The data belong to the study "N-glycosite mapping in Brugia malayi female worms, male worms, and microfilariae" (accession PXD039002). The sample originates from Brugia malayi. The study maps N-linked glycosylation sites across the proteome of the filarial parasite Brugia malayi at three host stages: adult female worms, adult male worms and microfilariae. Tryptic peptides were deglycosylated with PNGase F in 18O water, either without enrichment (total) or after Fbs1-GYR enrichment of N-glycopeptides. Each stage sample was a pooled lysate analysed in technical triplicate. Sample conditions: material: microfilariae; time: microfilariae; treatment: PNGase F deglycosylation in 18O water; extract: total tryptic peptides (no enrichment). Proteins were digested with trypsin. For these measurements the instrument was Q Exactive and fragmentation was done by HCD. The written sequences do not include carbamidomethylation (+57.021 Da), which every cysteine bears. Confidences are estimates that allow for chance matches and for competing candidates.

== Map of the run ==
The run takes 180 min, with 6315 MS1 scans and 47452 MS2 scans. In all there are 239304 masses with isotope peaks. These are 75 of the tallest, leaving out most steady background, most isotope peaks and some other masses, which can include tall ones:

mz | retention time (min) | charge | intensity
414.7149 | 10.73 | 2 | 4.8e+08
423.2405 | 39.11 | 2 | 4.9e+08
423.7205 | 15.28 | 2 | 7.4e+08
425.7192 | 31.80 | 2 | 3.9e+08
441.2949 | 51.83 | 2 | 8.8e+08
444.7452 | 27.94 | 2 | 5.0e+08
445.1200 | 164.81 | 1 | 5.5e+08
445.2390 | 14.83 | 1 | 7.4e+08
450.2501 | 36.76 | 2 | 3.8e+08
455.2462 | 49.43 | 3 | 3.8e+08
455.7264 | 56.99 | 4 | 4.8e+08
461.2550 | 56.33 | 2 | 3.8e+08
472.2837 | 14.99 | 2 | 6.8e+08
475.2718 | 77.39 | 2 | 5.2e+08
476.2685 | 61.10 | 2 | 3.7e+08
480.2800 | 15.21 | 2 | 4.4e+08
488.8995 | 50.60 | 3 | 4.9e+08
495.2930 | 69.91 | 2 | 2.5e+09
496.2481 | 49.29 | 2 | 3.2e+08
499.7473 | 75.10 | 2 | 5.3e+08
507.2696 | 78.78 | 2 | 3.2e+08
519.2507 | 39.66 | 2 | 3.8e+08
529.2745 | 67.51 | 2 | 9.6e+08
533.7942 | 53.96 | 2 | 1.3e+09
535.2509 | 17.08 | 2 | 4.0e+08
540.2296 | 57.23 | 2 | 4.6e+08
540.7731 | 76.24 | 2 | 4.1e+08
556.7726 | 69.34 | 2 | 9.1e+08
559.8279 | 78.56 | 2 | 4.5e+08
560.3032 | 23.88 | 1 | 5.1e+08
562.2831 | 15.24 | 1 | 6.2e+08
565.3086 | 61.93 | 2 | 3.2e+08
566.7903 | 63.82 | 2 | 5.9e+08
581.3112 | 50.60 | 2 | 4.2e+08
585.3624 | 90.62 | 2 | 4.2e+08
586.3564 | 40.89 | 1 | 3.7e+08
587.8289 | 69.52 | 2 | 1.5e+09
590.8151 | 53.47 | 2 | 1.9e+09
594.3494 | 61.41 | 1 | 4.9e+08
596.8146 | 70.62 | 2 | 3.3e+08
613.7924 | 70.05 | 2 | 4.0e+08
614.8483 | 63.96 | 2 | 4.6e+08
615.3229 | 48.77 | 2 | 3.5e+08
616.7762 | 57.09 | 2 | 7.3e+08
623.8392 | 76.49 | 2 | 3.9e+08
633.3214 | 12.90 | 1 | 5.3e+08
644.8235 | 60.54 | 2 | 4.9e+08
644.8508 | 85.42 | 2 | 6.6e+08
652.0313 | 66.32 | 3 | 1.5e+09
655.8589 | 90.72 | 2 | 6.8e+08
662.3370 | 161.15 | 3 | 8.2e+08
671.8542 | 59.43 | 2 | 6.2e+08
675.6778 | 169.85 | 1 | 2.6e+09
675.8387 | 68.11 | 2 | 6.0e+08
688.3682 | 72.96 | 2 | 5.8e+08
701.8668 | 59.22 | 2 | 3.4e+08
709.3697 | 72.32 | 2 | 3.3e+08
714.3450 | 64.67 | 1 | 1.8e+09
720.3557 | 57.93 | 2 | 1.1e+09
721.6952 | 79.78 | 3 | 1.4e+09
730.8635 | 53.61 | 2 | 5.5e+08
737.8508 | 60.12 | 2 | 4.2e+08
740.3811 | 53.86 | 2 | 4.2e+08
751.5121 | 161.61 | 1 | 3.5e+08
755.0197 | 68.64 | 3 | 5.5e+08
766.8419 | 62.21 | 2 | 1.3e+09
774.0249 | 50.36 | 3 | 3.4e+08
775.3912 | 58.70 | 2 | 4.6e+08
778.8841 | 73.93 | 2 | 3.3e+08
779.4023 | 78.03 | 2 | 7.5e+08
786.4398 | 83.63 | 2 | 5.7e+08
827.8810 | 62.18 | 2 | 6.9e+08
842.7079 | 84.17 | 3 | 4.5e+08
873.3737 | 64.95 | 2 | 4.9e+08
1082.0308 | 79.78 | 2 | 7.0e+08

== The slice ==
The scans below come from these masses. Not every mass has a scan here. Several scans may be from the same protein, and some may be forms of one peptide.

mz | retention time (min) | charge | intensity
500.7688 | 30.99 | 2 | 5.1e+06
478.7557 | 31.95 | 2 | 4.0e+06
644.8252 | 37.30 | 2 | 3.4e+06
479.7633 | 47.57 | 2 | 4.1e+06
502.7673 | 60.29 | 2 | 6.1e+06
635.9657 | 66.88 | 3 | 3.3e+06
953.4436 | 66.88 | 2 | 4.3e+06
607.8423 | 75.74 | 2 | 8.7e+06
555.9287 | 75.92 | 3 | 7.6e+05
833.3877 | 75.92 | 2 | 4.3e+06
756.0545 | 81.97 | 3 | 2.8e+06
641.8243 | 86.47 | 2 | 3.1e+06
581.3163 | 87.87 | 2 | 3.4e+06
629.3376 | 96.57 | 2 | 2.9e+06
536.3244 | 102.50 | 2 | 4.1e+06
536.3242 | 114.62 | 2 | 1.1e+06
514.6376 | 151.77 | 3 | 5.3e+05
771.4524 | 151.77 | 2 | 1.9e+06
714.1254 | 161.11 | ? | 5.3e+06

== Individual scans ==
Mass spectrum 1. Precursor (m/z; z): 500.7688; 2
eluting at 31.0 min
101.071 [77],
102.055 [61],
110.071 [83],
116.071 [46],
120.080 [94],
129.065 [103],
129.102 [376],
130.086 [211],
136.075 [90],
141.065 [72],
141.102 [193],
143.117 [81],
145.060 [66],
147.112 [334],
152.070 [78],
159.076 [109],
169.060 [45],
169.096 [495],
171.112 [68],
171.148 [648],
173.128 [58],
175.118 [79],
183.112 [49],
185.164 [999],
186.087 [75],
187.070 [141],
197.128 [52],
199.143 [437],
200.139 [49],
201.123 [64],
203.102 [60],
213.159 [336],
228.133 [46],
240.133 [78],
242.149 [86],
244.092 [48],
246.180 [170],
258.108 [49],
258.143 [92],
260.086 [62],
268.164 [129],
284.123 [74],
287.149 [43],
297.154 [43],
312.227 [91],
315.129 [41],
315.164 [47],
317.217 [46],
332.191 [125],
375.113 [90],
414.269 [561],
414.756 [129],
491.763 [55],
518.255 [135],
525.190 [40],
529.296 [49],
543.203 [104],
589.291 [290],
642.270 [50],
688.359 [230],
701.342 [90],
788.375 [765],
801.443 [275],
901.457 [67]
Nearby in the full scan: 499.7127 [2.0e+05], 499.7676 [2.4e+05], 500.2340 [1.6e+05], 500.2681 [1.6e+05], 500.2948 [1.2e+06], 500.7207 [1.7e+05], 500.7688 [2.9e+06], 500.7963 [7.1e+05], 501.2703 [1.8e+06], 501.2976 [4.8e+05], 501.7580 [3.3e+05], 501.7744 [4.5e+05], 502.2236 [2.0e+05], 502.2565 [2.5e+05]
Matched peaks:
147.11 → y1
246.18 → y2
317.22 → y3
414.27 → y4
529.30 → y5
701.34 → y7
788.38 → y8
901.46 → y9
213.16 → b2
129.10 → y1-H2O
130.09 → y1-NH3
185.16 → a2
491.76 → precursor-H2O^2+
240.13 → internal LSG-H2O
258.14 → internal LSG
260.09 → internal SGD
268.16 → internal PAV
284.12 → internal DPA
375.11 → internal SGDD
Best hit: VLSGDDPAVK
Conf.: very strong, 99%
Protein: Bm9715, isoform a (Bm9715, A0A0J9XSZ6)

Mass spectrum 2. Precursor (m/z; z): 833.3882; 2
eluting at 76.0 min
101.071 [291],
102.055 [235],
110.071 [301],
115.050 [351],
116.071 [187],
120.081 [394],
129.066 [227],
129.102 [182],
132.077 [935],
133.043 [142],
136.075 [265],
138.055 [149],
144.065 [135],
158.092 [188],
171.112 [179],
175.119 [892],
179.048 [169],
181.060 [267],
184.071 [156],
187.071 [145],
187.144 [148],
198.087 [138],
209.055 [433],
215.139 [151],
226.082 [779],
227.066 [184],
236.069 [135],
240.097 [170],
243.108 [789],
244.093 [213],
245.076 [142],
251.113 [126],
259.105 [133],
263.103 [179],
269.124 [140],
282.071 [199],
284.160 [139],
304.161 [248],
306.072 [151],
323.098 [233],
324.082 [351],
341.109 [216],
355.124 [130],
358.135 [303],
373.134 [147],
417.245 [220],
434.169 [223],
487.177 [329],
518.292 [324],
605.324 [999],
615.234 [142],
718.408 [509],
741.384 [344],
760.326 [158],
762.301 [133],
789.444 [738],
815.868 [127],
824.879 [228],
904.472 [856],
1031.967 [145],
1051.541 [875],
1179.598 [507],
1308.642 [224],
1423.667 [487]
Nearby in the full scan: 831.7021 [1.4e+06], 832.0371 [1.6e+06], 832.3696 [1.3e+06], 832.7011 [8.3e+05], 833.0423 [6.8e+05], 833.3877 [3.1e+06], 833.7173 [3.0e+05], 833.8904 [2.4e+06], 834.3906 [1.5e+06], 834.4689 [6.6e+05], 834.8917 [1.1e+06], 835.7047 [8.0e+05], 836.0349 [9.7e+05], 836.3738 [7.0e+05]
Matched peaks:
175.12 → y1
304.16 → y2
417.25 → y3
518.29 → y4
605.32 → y5
718.41 → y6
789.44 → y7
904.47 → y8
1051.54 → y9
1179.60 → y10
1308.64 → y11
1423.67 → y12
243.11 → b2
358.14 → b3
487.18 → b4
615.23 → b5
762.30 → b6
158.09 → y1-NH3
226.08 → b2-NH3
341.11 → b3-NH3
824.88 → precursor-NH3^2+
187.07 → internal DA
187.14 → internal TL-CO
215.14 → internal TL
227.07 → internal DE-H2O
244.09 → internal QD
245.08 → internal DE
263.10 → internal FD
355.12 → internal QDE-H2O
373.13 → internal QDE
101.07 → imm Q
102.06 → imm E
120.08 → imm F
Best hit: NQDEQFDALSTLER
Conf.: very strong, 99%
Protein: BMA-GEI-4, isoform a (bma-gei-4, A0A0J9XUW5)

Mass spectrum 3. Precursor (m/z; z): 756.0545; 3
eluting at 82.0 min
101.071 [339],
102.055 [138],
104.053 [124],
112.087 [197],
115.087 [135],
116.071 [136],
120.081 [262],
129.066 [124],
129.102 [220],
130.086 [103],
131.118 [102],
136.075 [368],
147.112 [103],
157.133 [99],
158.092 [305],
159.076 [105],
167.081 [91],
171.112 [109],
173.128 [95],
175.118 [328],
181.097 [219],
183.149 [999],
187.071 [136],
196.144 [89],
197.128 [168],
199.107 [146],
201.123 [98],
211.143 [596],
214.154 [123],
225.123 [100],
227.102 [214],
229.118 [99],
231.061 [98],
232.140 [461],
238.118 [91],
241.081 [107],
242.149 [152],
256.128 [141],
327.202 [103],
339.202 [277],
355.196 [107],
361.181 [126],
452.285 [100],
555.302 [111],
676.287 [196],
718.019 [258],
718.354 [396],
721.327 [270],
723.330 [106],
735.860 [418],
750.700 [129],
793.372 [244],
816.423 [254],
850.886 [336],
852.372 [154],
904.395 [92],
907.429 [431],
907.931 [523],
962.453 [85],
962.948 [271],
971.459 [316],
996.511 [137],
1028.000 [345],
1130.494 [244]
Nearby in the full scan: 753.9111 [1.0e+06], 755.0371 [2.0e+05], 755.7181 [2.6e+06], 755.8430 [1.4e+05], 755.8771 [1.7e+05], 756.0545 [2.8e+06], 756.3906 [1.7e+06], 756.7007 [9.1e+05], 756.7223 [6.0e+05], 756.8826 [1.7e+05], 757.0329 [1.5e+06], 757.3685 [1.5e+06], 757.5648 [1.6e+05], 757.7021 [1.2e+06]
Matched peaks: none made
Best hit: none found

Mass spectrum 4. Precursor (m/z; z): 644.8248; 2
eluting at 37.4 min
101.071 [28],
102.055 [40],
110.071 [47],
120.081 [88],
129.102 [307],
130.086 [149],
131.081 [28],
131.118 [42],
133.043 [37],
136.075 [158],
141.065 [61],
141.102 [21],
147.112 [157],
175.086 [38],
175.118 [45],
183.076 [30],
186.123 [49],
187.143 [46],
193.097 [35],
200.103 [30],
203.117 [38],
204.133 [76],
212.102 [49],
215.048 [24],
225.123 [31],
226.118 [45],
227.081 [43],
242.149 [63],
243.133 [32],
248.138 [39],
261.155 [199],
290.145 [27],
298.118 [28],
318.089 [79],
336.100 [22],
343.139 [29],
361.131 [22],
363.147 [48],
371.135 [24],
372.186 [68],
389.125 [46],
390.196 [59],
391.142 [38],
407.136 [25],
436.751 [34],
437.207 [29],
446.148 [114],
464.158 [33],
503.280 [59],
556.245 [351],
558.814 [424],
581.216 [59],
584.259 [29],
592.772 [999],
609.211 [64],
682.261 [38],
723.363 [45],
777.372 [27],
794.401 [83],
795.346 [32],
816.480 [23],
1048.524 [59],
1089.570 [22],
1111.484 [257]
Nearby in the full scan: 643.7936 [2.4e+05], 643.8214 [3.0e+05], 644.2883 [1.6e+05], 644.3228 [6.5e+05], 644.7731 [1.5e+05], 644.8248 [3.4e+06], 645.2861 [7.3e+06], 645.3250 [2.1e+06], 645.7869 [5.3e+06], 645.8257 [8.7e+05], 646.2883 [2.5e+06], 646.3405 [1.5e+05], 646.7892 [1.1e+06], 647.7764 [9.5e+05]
Matched peaks: none made
Best hit: unidentified

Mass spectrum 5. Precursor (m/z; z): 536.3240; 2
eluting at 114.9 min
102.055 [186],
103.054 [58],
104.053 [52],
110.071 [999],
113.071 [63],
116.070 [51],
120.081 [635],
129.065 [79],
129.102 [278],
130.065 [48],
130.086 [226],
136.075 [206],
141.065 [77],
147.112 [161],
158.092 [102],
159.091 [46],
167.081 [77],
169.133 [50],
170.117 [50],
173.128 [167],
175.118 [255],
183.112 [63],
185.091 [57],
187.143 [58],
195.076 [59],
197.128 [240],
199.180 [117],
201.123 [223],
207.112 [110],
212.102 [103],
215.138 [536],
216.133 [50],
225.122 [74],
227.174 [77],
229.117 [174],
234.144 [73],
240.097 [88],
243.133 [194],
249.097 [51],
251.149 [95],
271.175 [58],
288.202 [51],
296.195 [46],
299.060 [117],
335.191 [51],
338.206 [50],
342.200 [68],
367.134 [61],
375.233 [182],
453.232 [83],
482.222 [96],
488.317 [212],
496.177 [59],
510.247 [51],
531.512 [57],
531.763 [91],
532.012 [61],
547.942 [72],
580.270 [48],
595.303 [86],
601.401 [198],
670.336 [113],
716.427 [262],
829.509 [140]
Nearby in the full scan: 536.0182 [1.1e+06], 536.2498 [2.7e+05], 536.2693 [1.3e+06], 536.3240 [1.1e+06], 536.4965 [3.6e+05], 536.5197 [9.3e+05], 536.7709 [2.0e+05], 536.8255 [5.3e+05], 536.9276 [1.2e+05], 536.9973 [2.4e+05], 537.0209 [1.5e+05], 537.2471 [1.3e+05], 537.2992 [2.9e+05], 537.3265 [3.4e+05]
Matched peaks:
175.12 → y1
288.20 → y2
375.23 → y3
488.32 → y4
601.40 → y5
716.43 → y6
829.51 → y7
243.13 → b2
158.09 → y1-NH3
271.18 → y2-NH3
225.12 → b2-H2O
338.21 → b3-H2O
453.23 → b4-H2O
102.06 → a1
215.14 → a2
342.20 → internal LLD
Best hit: ELLDLISLR
Conf.: very strong, 98%
Protein: Bm9715, isoform a (Bm9715, A0A0J9XSZ6)

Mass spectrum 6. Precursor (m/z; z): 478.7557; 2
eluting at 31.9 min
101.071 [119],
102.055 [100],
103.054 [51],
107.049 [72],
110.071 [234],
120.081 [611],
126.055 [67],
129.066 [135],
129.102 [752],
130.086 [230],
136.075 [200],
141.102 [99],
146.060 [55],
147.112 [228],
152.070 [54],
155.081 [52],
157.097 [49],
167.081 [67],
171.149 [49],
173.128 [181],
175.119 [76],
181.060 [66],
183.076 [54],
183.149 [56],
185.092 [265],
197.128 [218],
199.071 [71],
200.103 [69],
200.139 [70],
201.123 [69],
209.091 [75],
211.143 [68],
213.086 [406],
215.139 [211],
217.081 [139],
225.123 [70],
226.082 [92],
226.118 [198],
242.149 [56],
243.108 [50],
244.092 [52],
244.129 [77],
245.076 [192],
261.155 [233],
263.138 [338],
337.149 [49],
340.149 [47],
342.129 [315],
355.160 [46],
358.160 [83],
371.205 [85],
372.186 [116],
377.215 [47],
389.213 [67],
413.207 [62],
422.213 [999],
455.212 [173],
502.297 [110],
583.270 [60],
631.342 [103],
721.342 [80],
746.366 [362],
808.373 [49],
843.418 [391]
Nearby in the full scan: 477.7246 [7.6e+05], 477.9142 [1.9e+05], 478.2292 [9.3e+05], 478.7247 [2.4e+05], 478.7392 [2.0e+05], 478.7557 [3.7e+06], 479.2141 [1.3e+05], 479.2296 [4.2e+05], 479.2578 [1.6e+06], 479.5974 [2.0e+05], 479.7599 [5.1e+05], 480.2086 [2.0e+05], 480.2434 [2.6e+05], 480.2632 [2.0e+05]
Matched peaks:
147.11 → y1
261.16 → y2
389.21 → y3
502.30 → y4
631.34 → y5
746.37 → y6
843.42 → y7
422.21 → y7^2+
211.14 → b2
455.21 → b4
129.10 → y1-H2O
130.09 → y1-NH3
244.13 → y2-NH3
371.21 → y3-H2O
372.19 → y3-NH3
413.21 → y7-H2O^2+
183.15 → a2
340.15 → internal DEL-H2O
342.13 → internal PDE
358.16 → internal DEL
583.27 → internal PDELQ
101.07 → imm Q
102.06 → imm E
Best hit: IPDELQNK
Conf.: very strong, 99%
Protein: Bm9715, isoform a (Bm9715, A0A0J9XSZ6)

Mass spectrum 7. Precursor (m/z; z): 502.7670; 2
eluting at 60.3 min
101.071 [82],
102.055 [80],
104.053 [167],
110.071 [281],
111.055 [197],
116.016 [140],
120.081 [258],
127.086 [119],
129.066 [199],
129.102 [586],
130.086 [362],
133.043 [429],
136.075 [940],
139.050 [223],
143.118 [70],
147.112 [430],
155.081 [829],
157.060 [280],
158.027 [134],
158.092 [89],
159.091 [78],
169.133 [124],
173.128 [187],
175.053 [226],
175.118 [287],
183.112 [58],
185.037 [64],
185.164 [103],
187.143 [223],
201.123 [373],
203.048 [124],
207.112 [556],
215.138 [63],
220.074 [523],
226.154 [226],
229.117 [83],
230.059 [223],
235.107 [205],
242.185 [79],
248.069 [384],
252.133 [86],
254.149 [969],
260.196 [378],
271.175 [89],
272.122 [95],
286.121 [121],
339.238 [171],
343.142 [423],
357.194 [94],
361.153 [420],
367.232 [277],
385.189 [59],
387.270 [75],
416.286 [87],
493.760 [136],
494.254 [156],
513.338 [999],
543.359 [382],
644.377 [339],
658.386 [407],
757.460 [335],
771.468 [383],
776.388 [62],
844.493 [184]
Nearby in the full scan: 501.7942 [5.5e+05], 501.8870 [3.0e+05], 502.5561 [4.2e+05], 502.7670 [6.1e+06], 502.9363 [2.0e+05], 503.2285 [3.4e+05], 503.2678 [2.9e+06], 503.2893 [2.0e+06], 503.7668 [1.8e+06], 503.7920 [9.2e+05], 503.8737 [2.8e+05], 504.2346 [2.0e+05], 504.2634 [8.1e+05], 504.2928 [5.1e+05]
Matched peaks:
147.11 → y1
260.20 → y2
416.29 → y4
513.34 → y5
644.38 → y6
757.46 → y7
844.49 → y8
248.07 → b2
361.15 → b3
129.10 → y1-H2O
130.09 → y1-NH3
242.19 → y2-H2O
230.06 → b2-H2O
343.14 → b3-H2O
133.04 → a1
220.07 → a2
493.76 → precursor-H2O^2+
494.25 → precursor-NH3^2+
254.15 → internal PGV
286.12 → internal MPG
367.23 → internal PGVL
385.19 → internal MPGV
104.05 → imm M
Best hit: CSLMPGVLK
Conf.: very strong, 99%
Protein: Bm9715, isoform a (Bm9715, A0A0J9XSZ6)

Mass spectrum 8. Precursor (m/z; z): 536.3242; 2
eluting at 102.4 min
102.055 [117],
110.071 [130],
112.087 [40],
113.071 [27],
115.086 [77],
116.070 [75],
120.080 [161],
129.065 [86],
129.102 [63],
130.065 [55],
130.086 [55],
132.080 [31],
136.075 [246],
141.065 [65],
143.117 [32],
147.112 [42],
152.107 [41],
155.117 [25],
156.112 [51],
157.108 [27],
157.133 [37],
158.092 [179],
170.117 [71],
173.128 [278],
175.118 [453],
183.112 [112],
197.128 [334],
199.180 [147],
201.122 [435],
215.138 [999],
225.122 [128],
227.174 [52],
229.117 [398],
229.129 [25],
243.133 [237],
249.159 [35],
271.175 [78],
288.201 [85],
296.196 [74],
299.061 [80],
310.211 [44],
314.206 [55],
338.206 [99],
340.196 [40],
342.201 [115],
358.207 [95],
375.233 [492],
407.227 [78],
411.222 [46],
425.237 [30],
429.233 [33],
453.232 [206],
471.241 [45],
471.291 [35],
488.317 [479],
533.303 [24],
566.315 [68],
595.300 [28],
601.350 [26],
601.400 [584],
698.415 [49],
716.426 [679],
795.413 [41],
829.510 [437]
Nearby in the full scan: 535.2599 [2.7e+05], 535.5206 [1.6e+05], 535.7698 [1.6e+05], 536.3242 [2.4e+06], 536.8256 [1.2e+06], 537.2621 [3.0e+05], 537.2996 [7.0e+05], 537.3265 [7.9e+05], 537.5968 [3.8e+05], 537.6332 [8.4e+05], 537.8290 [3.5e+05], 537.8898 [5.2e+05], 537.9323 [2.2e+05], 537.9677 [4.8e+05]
The same precursor as scan 5, but 12 min earlier. Recurring here: scan 5's b2, y1, y2, y3, y4, y5, y6 and y7.
Matched peaks:
175.12 → y1
288.20 → y2
375.23 → y3
488.32 → y4
601.40 → y5
716.43 → y6
829.51 → y7
243.13 → b2
471.24 → b4
157.11 → y1-H2O
158.09 → y1-NH3
271.18 → y2-NH3
358.21 → y3-NH3
471.29 → y4-NH3
698.42 → y6-H2O
225.12 → b2-H2O
338.21 → b3-H2O
453.23 → b4-H2O
566.32 → b5-H2O
102.06 → a1
215.14 → a2
173.13 → internal IS-CO
183.11 → internal IS-H2O
199.18 → internal LL-CO
201.12 → internal IS
227.17 → internal LL
229.12 → internal LD
296.20 → internal LIS-H2O
314.21 → internal LIS
342.20 → internal LLD
429.23 → internal DLIS
112.09 → imm R-NH3
Best hit: ELLDLISLR
Conf.: very strong, 98%
Protein: Bm9715, isoform a (Bm9715, A0A0J9XSZ6)

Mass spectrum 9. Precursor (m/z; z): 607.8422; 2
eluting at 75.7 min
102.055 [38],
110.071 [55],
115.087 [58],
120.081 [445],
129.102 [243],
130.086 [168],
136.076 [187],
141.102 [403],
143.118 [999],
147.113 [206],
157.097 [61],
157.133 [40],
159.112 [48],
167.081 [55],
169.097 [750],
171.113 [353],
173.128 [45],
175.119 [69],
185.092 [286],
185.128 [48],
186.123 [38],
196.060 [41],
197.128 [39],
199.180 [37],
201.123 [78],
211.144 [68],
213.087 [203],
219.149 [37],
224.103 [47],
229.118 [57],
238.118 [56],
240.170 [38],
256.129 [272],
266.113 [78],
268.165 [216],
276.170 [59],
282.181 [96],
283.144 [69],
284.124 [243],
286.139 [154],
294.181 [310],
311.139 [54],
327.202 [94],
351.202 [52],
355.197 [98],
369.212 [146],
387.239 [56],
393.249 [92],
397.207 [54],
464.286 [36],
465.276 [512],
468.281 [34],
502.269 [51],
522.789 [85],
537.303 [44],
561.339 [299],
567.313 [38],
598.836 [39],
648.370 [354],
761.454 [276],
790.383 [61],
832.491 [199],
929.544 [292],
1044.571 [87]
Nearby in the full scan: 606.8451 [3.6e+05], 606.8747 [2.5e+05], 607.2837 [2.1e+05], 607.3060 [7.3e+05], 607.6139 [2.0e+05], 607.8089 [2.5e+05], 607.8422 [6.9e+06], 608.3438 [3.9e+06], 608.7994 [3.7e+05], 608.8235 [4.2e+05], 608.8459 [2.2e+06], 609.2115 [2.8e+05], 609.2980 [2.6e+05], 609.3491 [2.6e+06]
Matched peaks:
147.11 → y1
294.18 → y2
393.25 → y3
464.29 → y4
561.34 → y5
648.37 → y6
761.45 → y7
832.49 → y8
929.54 → y9
465.28 → y9^2+
1044.57 → y10
522.79 → y10^2+
171.11 → b2
286.14 → b3
567.31 → b6
129.10 → y1-H2O
130.09 → y1-NH3
276.17 → y2-H2O
143.12 → a2
598.84 → precursor-H2O^2+
141.10 → internal PA-CO
157.10 → internal SP-CO
157.13 → internal AL-CO
167.08 → internal SP-H2O
169.10 → internal PA
173.13 → internal LS-CO
185.09 → internal SP
185.13 → internal AL
201.12 → internal LS
213.09 → internal DP
229.12 → internal ID
238.12 → internal SPA-H2O
256.13 → internal SPA
268.17 → internal PAV
282.18 → internal PAL
284.12 → internal DPA
355.20 → internal SPAV
369.21 → internal PALS
397.21 → internal IDPA
537.30 → internal PALSPA
120.08 → imm F
Best hit: GIDPALSPAVFK
Conf.: very strong, 99%
Protein: Nuclear pore protein (bma-npp-13, A0A0K0JN01)

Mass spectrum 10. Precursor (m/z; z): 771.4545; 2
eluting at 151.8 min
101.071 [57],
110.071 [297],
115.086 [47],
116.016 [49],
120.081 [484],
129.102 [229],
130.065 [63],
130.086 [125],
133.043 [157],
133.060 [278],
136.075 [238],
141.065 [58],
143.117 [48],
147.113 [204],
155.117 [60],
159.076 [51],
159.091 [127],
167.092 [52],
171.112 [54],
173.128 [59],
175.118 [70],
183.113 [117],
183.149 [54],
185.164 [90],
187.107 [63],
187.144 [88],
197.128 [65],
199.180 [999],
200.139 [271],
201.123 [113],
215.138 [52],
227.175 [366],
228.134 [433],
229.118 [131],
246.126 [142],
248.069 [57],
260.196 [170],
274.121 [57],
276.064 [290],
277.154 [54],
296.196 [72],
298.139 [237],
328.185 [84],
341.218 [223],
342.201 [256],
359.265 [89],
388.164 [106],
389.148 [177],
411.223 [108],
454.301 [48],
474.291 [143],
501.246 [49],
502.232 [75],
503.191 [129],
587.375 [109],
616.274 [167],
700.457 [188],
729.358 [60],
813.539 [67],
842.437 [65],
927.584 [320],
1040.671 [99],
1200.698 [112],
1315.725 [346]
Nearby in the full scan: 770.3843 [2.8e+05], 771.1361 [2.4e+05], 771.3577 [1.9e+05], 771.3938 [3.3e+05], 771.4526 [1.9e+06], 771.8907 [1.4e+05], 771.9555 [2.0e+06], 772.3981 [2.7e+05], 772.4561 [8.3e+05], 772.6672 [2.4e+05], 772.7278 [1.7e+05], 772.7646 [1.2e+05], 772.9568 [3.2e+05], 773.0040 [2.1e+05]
Matched peaks:
147.11 → y1
260.20 → y2
359.27 → y3
474.29 → y4
587.38 → y5
700.46 → y6
813.54 → y7
927.58 → y8
1040.67 → y9
1200.70 → y10
1315.73 → y11
227.18 → b2
342.20 → b3
502.23 → b4
729.36 → b6
842.44 → b7
129.10 → y1-H2O
130.09 → y1-NH3
199.18 → a2
328.19 → internal IDV
341.22 → internal INI
388.16 → internal CIN
389.15 → internal IDC
454.30 → internal INII
501.25 → internal CINI
503.19 → internal DCIN
133.04 → imm C(cam)
Best hit: IIDCINIIIDVLK
Conf.: very strong, 99%
Protein: Bm9558, isoform e (Bm9558, A0A1I9G1G7)

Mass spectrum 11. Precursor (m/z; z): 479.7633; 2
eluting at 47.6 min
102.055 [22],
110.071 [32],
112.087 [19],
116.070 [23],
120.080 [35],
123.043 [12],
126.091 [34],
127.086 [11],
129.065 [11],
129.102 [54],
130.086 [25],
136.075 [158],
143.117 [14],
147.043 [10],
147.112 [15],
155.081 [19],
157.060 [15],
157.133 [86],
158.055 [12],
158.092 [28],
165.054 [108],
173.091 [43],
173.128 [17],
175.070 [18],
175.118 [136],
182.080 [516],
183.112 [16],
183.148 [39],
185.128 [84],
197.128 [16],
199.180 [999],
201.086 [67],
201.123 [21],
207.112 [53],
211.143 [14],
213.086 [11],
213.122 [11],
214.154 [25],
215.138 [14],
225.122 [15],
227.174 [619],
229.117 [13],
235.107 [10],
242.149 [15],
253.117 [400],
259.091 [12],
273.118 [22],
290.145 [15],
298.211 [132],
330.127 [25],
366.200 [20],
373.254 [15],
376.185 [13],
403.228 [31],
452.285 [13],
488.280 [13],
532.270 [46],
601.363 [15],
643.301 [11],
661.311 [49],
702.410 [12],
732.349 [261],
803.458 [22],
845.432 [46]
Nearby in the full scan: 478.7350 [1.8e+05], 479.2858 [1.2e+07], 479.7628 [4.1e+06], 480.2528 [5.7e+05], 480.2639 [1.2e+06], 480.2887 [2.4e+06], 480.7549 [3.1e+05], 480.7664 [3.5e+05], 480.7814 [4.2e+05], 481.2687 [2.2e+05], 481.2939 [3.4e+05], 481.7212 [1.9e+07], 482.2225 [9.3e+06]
Matched peaks:
175.12 → y1
290.15 → y2
403.23 → y3
532.27 → y4
661.31 → y5
732.35 → y6
845.43 → y7
227.17 → b2
298.21 → b3
158.09 → y1-NH3
273.12 → y2-NH3
643.30 → y5-H2O
199.18 → a2
157.13 → internal LA-CO
173.09 → internal AE-CO
185.13 → internal LA
201.09 → internal AE
201.12 → internal LD-CO
229.12 → internal LD
259.09 → internal EE
330.13 → internal AEE
102.06 → imm E
112.09 → imm R-NH3
Best hit: LLAEELDR
Conf.: very strong, 99%
Protein: Nuclear pore protein (bma-npp-13, A0A0K0JN01)

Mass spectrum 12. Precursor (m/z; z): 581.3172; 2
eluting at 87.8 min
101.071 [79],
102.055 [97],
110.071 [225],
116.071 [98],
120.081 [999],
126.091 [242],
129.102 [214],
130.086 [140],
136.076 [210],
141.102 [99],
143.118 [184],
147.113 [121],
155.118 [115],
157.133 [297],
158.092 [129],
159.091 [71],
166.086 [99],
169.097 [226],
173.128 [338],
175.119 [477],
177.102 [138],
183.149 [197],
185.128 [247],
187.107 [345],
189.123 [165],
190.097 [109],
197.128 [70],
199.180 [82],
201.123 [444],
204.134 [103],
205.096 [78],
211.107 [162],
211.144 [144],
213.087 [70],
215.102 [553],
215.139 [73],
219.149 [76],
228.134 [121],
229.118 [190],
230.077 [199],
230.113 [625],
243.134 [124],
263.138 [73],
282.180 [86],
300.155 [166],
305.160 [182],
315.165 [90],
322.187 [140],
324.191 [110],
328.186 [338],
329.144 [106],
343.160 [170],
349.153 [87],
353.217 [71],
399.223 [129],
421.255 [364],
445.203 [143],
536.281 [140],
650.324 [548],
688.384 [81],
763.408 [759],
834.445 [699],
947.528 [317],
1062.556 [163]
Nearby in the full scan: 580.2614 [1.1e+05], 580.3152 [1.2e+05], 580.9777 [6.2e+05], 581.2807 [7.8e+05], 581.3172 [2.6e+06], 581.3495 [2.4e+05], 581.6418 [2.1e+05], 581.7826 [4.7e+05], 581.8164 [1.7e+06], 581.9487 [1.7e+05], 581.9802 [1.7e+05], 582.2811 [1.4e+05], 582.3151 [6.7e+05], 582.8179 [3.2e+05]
Matched peaks:
175.12 → y1
322.19 → y2
421.26 → y3
536.28 → y4
650.32 → y5
763.41 → y6
834.45 → y7
947.53 → y8
1062.56 → y9
215.10 → b2
328.19 → b3
399.22 → b4
158.09 → y1-NH3
305.16 → y2-NH3
187.11 → a2
157.13 → internal LA-CO
185.13 → internal LA
201.12 → internal DL-CO
228.13 → internal LN
229.12 → internal DL
230.08 → internal ND
300.16 → internal DLA
329.14 → internal NDV
343.16 → internal LND
120.08 → imm F
Best hit: VDLALNDVFR
Conf.: very strong, 99%
Protein: Nuclear pore protein (bma-npp-13, A0A0K0JN01)

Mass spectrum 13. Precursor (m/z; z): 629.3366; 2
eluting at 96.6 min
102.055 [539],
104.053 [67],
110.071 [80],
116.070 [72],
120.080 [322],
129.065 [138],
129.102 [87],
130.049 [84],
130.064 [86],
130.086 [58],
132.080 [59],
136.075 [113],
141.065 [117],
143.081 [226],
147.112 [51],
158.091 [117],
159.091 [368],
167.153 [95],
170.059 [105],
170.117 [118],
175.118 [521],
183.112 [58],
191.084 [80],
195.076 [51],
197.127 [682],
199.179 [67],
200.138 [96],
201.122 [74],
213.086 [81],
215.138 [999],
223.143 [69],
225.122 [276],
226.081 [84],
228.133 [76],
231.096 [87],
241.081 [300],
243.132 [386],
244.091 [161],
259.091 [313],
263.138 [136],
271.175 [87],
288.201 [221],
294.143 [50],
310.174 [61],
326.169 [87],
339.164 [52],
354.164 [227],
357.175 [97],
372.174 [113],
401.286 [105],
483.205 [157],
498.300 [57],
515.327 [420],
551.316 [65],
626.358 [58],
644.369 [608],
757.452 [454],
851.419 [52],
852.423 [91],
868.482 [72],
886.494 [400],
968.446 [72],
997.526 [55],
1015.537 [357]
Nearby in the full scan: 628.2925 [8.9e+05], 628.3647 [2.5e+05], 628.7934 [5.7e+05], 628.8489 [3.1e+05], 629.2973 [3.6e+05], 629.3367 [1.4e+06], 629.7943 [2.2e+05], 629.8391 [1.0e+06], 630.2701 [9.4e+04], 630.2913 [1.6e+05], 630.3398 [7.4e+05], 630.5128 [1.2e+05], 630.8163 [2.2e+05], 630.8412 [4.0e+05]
Matched peaks:
175.12 → y1
288.20 → y2
401.29 → y3
515.33 → y4
644.37 → y5
757.45 → y6
886.49 → y7
1015.54 → y8
243.13 → b2
372.17 → b3
158.09 → y1-NH3
271.18 → y2-NH3
498.30 → y4-NH3
626.36 → y5-H2O
868.48 → y7-H2O
997.53 → y8-H2O
225.12 → b2-H2O
354.16 → b3-H2O
483.21 → b4-H2O
102.06 → a1
215.14 → a2
200.14 → internal NL-CO
226.08 → internal EN-H2O
228.13 → internal NL
231.10 → internal EE-CO
241.08 → internal EE-H2O
244.09 → internal EN
259.09 → internal EE
339.16 → internal LEN-H2O
357.18 → internal LEN
Best hit: ELEELENLLR
Conf.: very strong, 99%
Protein: BMA-GEI-4, isoform a (bma-gei-4, A0A0J9XUW5)

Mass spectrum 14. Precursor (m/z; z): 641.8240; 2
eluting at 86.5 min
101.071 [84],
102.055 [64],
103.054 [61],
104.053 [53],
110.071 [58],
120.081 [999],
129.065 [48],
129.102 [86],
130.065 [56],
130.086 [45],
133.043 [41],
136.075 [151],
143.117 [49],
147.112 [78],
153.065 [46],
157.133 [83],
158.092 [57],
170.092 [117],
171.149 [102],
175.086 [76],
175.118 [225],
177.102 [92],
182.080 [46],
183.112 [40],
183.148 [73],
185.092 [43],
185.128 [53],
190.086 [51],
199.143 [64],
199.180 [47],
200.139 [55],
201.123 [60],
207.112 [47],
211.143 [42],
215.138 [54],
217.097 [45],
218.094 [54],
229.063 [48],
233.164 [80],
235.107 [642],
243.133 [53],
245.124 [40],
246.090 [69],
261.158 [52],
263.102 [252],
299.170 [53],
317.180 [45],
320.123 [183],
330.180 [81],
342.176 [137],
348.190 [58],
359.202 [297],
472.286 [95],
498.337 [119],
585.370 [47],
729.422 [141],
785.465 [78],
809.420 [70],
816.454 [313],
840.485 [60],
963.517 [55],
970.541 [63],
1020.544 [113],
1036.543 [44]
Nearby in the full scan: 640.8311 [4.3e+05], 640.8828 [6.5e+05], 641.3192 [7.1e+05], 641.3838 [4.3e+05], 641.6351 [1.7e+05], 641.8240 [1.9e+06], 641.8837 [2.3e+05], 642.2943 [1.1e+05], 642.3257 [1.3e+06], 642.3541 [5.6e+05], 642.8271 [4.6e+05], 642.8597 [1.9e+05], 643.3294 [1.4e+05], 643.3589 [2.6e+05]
Matched peaks:
175.12 → y1
359.20 → y3
472.29 → y4
585.37 → y5
729.42 → y7
816.45 → y8
963.52 → y9
1020.54 → y10
263.10 → b2
320.12 → b3
158.09 → y1-NH3
245.12 → y2-NH3
342.18 → y3-NH3
235.11 → a2
183.15 → internal IP-CO
185.09 → internal PS
211.14 → internal IP
120.08 → imm F
Best hit: DFGFSSGIIPSR
Conf.: very strong, 99%
Protein: Bm9558, isoform e (Bm9558, A0A1I9G1G7)

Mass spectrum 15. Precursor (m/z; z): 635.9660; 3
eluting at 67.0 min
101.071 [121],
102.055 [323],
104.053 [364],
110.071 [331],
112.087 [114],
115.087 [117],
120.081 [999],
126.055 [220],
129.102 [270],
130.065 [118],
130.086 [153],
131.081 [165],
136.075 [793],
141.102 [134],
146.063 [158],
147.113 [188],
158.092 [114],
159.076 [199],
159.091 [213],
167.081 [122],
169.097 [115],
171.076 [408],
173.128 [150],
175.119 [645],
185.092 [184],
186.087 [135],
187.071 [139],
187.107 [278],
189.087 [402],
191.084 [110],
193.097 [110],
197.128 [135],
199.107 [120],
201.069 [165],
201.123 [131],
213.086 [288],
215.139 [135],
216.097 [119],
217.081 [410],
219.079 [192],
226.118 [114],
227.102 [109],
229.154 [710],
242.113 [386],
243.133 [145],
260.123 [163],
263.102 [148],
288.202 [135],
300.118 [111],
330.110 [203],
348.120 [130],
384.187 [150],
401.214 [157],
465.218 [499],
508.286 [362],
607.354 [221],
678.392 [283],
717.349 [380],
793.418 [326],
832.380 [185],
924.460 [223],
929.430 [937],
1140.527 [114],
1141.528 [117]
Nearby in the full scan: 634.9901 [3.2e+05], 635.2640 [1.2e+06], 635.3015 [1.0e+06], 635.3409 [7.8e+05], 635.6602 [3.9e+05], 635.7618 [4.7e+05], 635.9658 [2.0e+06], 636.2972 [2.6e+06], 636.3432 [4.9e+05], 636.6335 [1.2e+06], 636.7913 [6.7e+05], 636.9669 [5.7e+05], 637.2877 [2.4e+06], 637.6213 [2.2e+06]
Matched peaks:
175.12 → y1
401.21 → y3
717.35 → y6
832.38 → y7
929.43 → y8
465.22 → y8^2+
217.08 → b2
158.09 → y1-NH3
384.19 → y3-NH3
189.09 → a2
300.12 → internal PDS
101.07 → imm Q
102.06 → imm E
112.09 → imm R-NH3
120.08 → imm F
Best hit: SEFDANLTVPDSQTPER
Conf.: strong, 90%
Protein: Bm9558, isoform e (Bm9558, A0A1I9G1G7)

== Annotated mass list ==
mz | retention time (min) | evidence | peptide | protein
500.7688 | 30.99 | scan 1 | VLSGDDPAVK | Bm9715, isoform a (A0A0J9XSZ6)
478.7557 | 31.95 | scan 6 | IPDELQNK | Bm9715, isoform a (A0A0J9XSZ6)
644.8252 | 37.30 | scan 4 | no label | -
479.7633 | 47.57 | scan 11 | LLAEELDR | bma-npp-13
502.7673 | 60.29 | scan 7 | CSLMPGVLK | Bm9715, isoform a (A0A0J9XSZ6)
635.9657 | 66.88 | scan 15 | SEFDANLTVPDSQTPER | Bm9558, isoform e (A0A1I9G1G7)
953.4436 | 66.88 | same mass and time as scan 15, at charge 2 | SEFDANLTVPDSQTPER | Bm9558, isoform e (A0A1I9G1G7)
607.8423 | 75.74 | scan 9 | GIDPALSPAVFK | bma-npp-13
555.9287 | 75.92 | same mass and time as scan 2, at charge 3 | NQDEQFDALSTLER | bma-gei-4
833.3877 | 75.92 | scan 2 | NQDEQFDALSTLER | bma-gei-4
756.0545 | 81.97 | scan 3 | no label | -
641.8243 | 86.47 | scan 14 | DFGFSSGIIPSR | Bm9558, isoform e (A0A1I9G1G7)
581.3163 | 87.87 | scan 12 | VDLALNDVFR | bma-npp-13
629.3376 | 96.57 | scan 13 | ELEELENLLR | bma-gei-4
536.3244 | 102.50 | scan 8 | ELLDLISLR | Bm9715, isoform a (A0A0J9XSZ6)
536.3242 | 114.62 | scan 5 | ELLDLISLR | Bm9715, isoform a (A0A0J9XSZ6)
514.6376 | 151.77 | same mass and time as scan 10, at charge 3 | IIDCINIIIDVLK | Bm9558, isoform e (A0A1I9G1G7)
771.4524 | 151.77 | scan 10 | IIDCINIIIDVLK | Bm9558, isoform e (A0A1I9G1G7)
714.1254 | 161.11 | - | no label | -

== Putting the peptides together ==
- Scans 1, 5, 6, 7 and 8: 4 peptides of Bm9715, isoform a (Bm9715, A0A0J9XSZ6). These scans cover residues 109-117, 149-167 and 224-231 of its 258 residues.
- Scans 2 and 13: 2 peptides of BMA-GEI-4, isoform a (bma-gei-4, A0A0J9XUW5). These scans cover residues 272-281 and 473-486 of its 645 residues.
- Scans 9, 11 and 12: 3 peptides of Nuclear pore protein (bma-npp-13, A0A0K0JN01). These scans cover residues 35-44, 404-415 and 732-739 of its 781 residues.
- Scans 10, 14 and 15: 3 peptides of Bm9558, isoform e (Bm9558, A0A1I9G1G7). These scans cover residues 126-142, 241-253 and 295-306 of its 411 residues.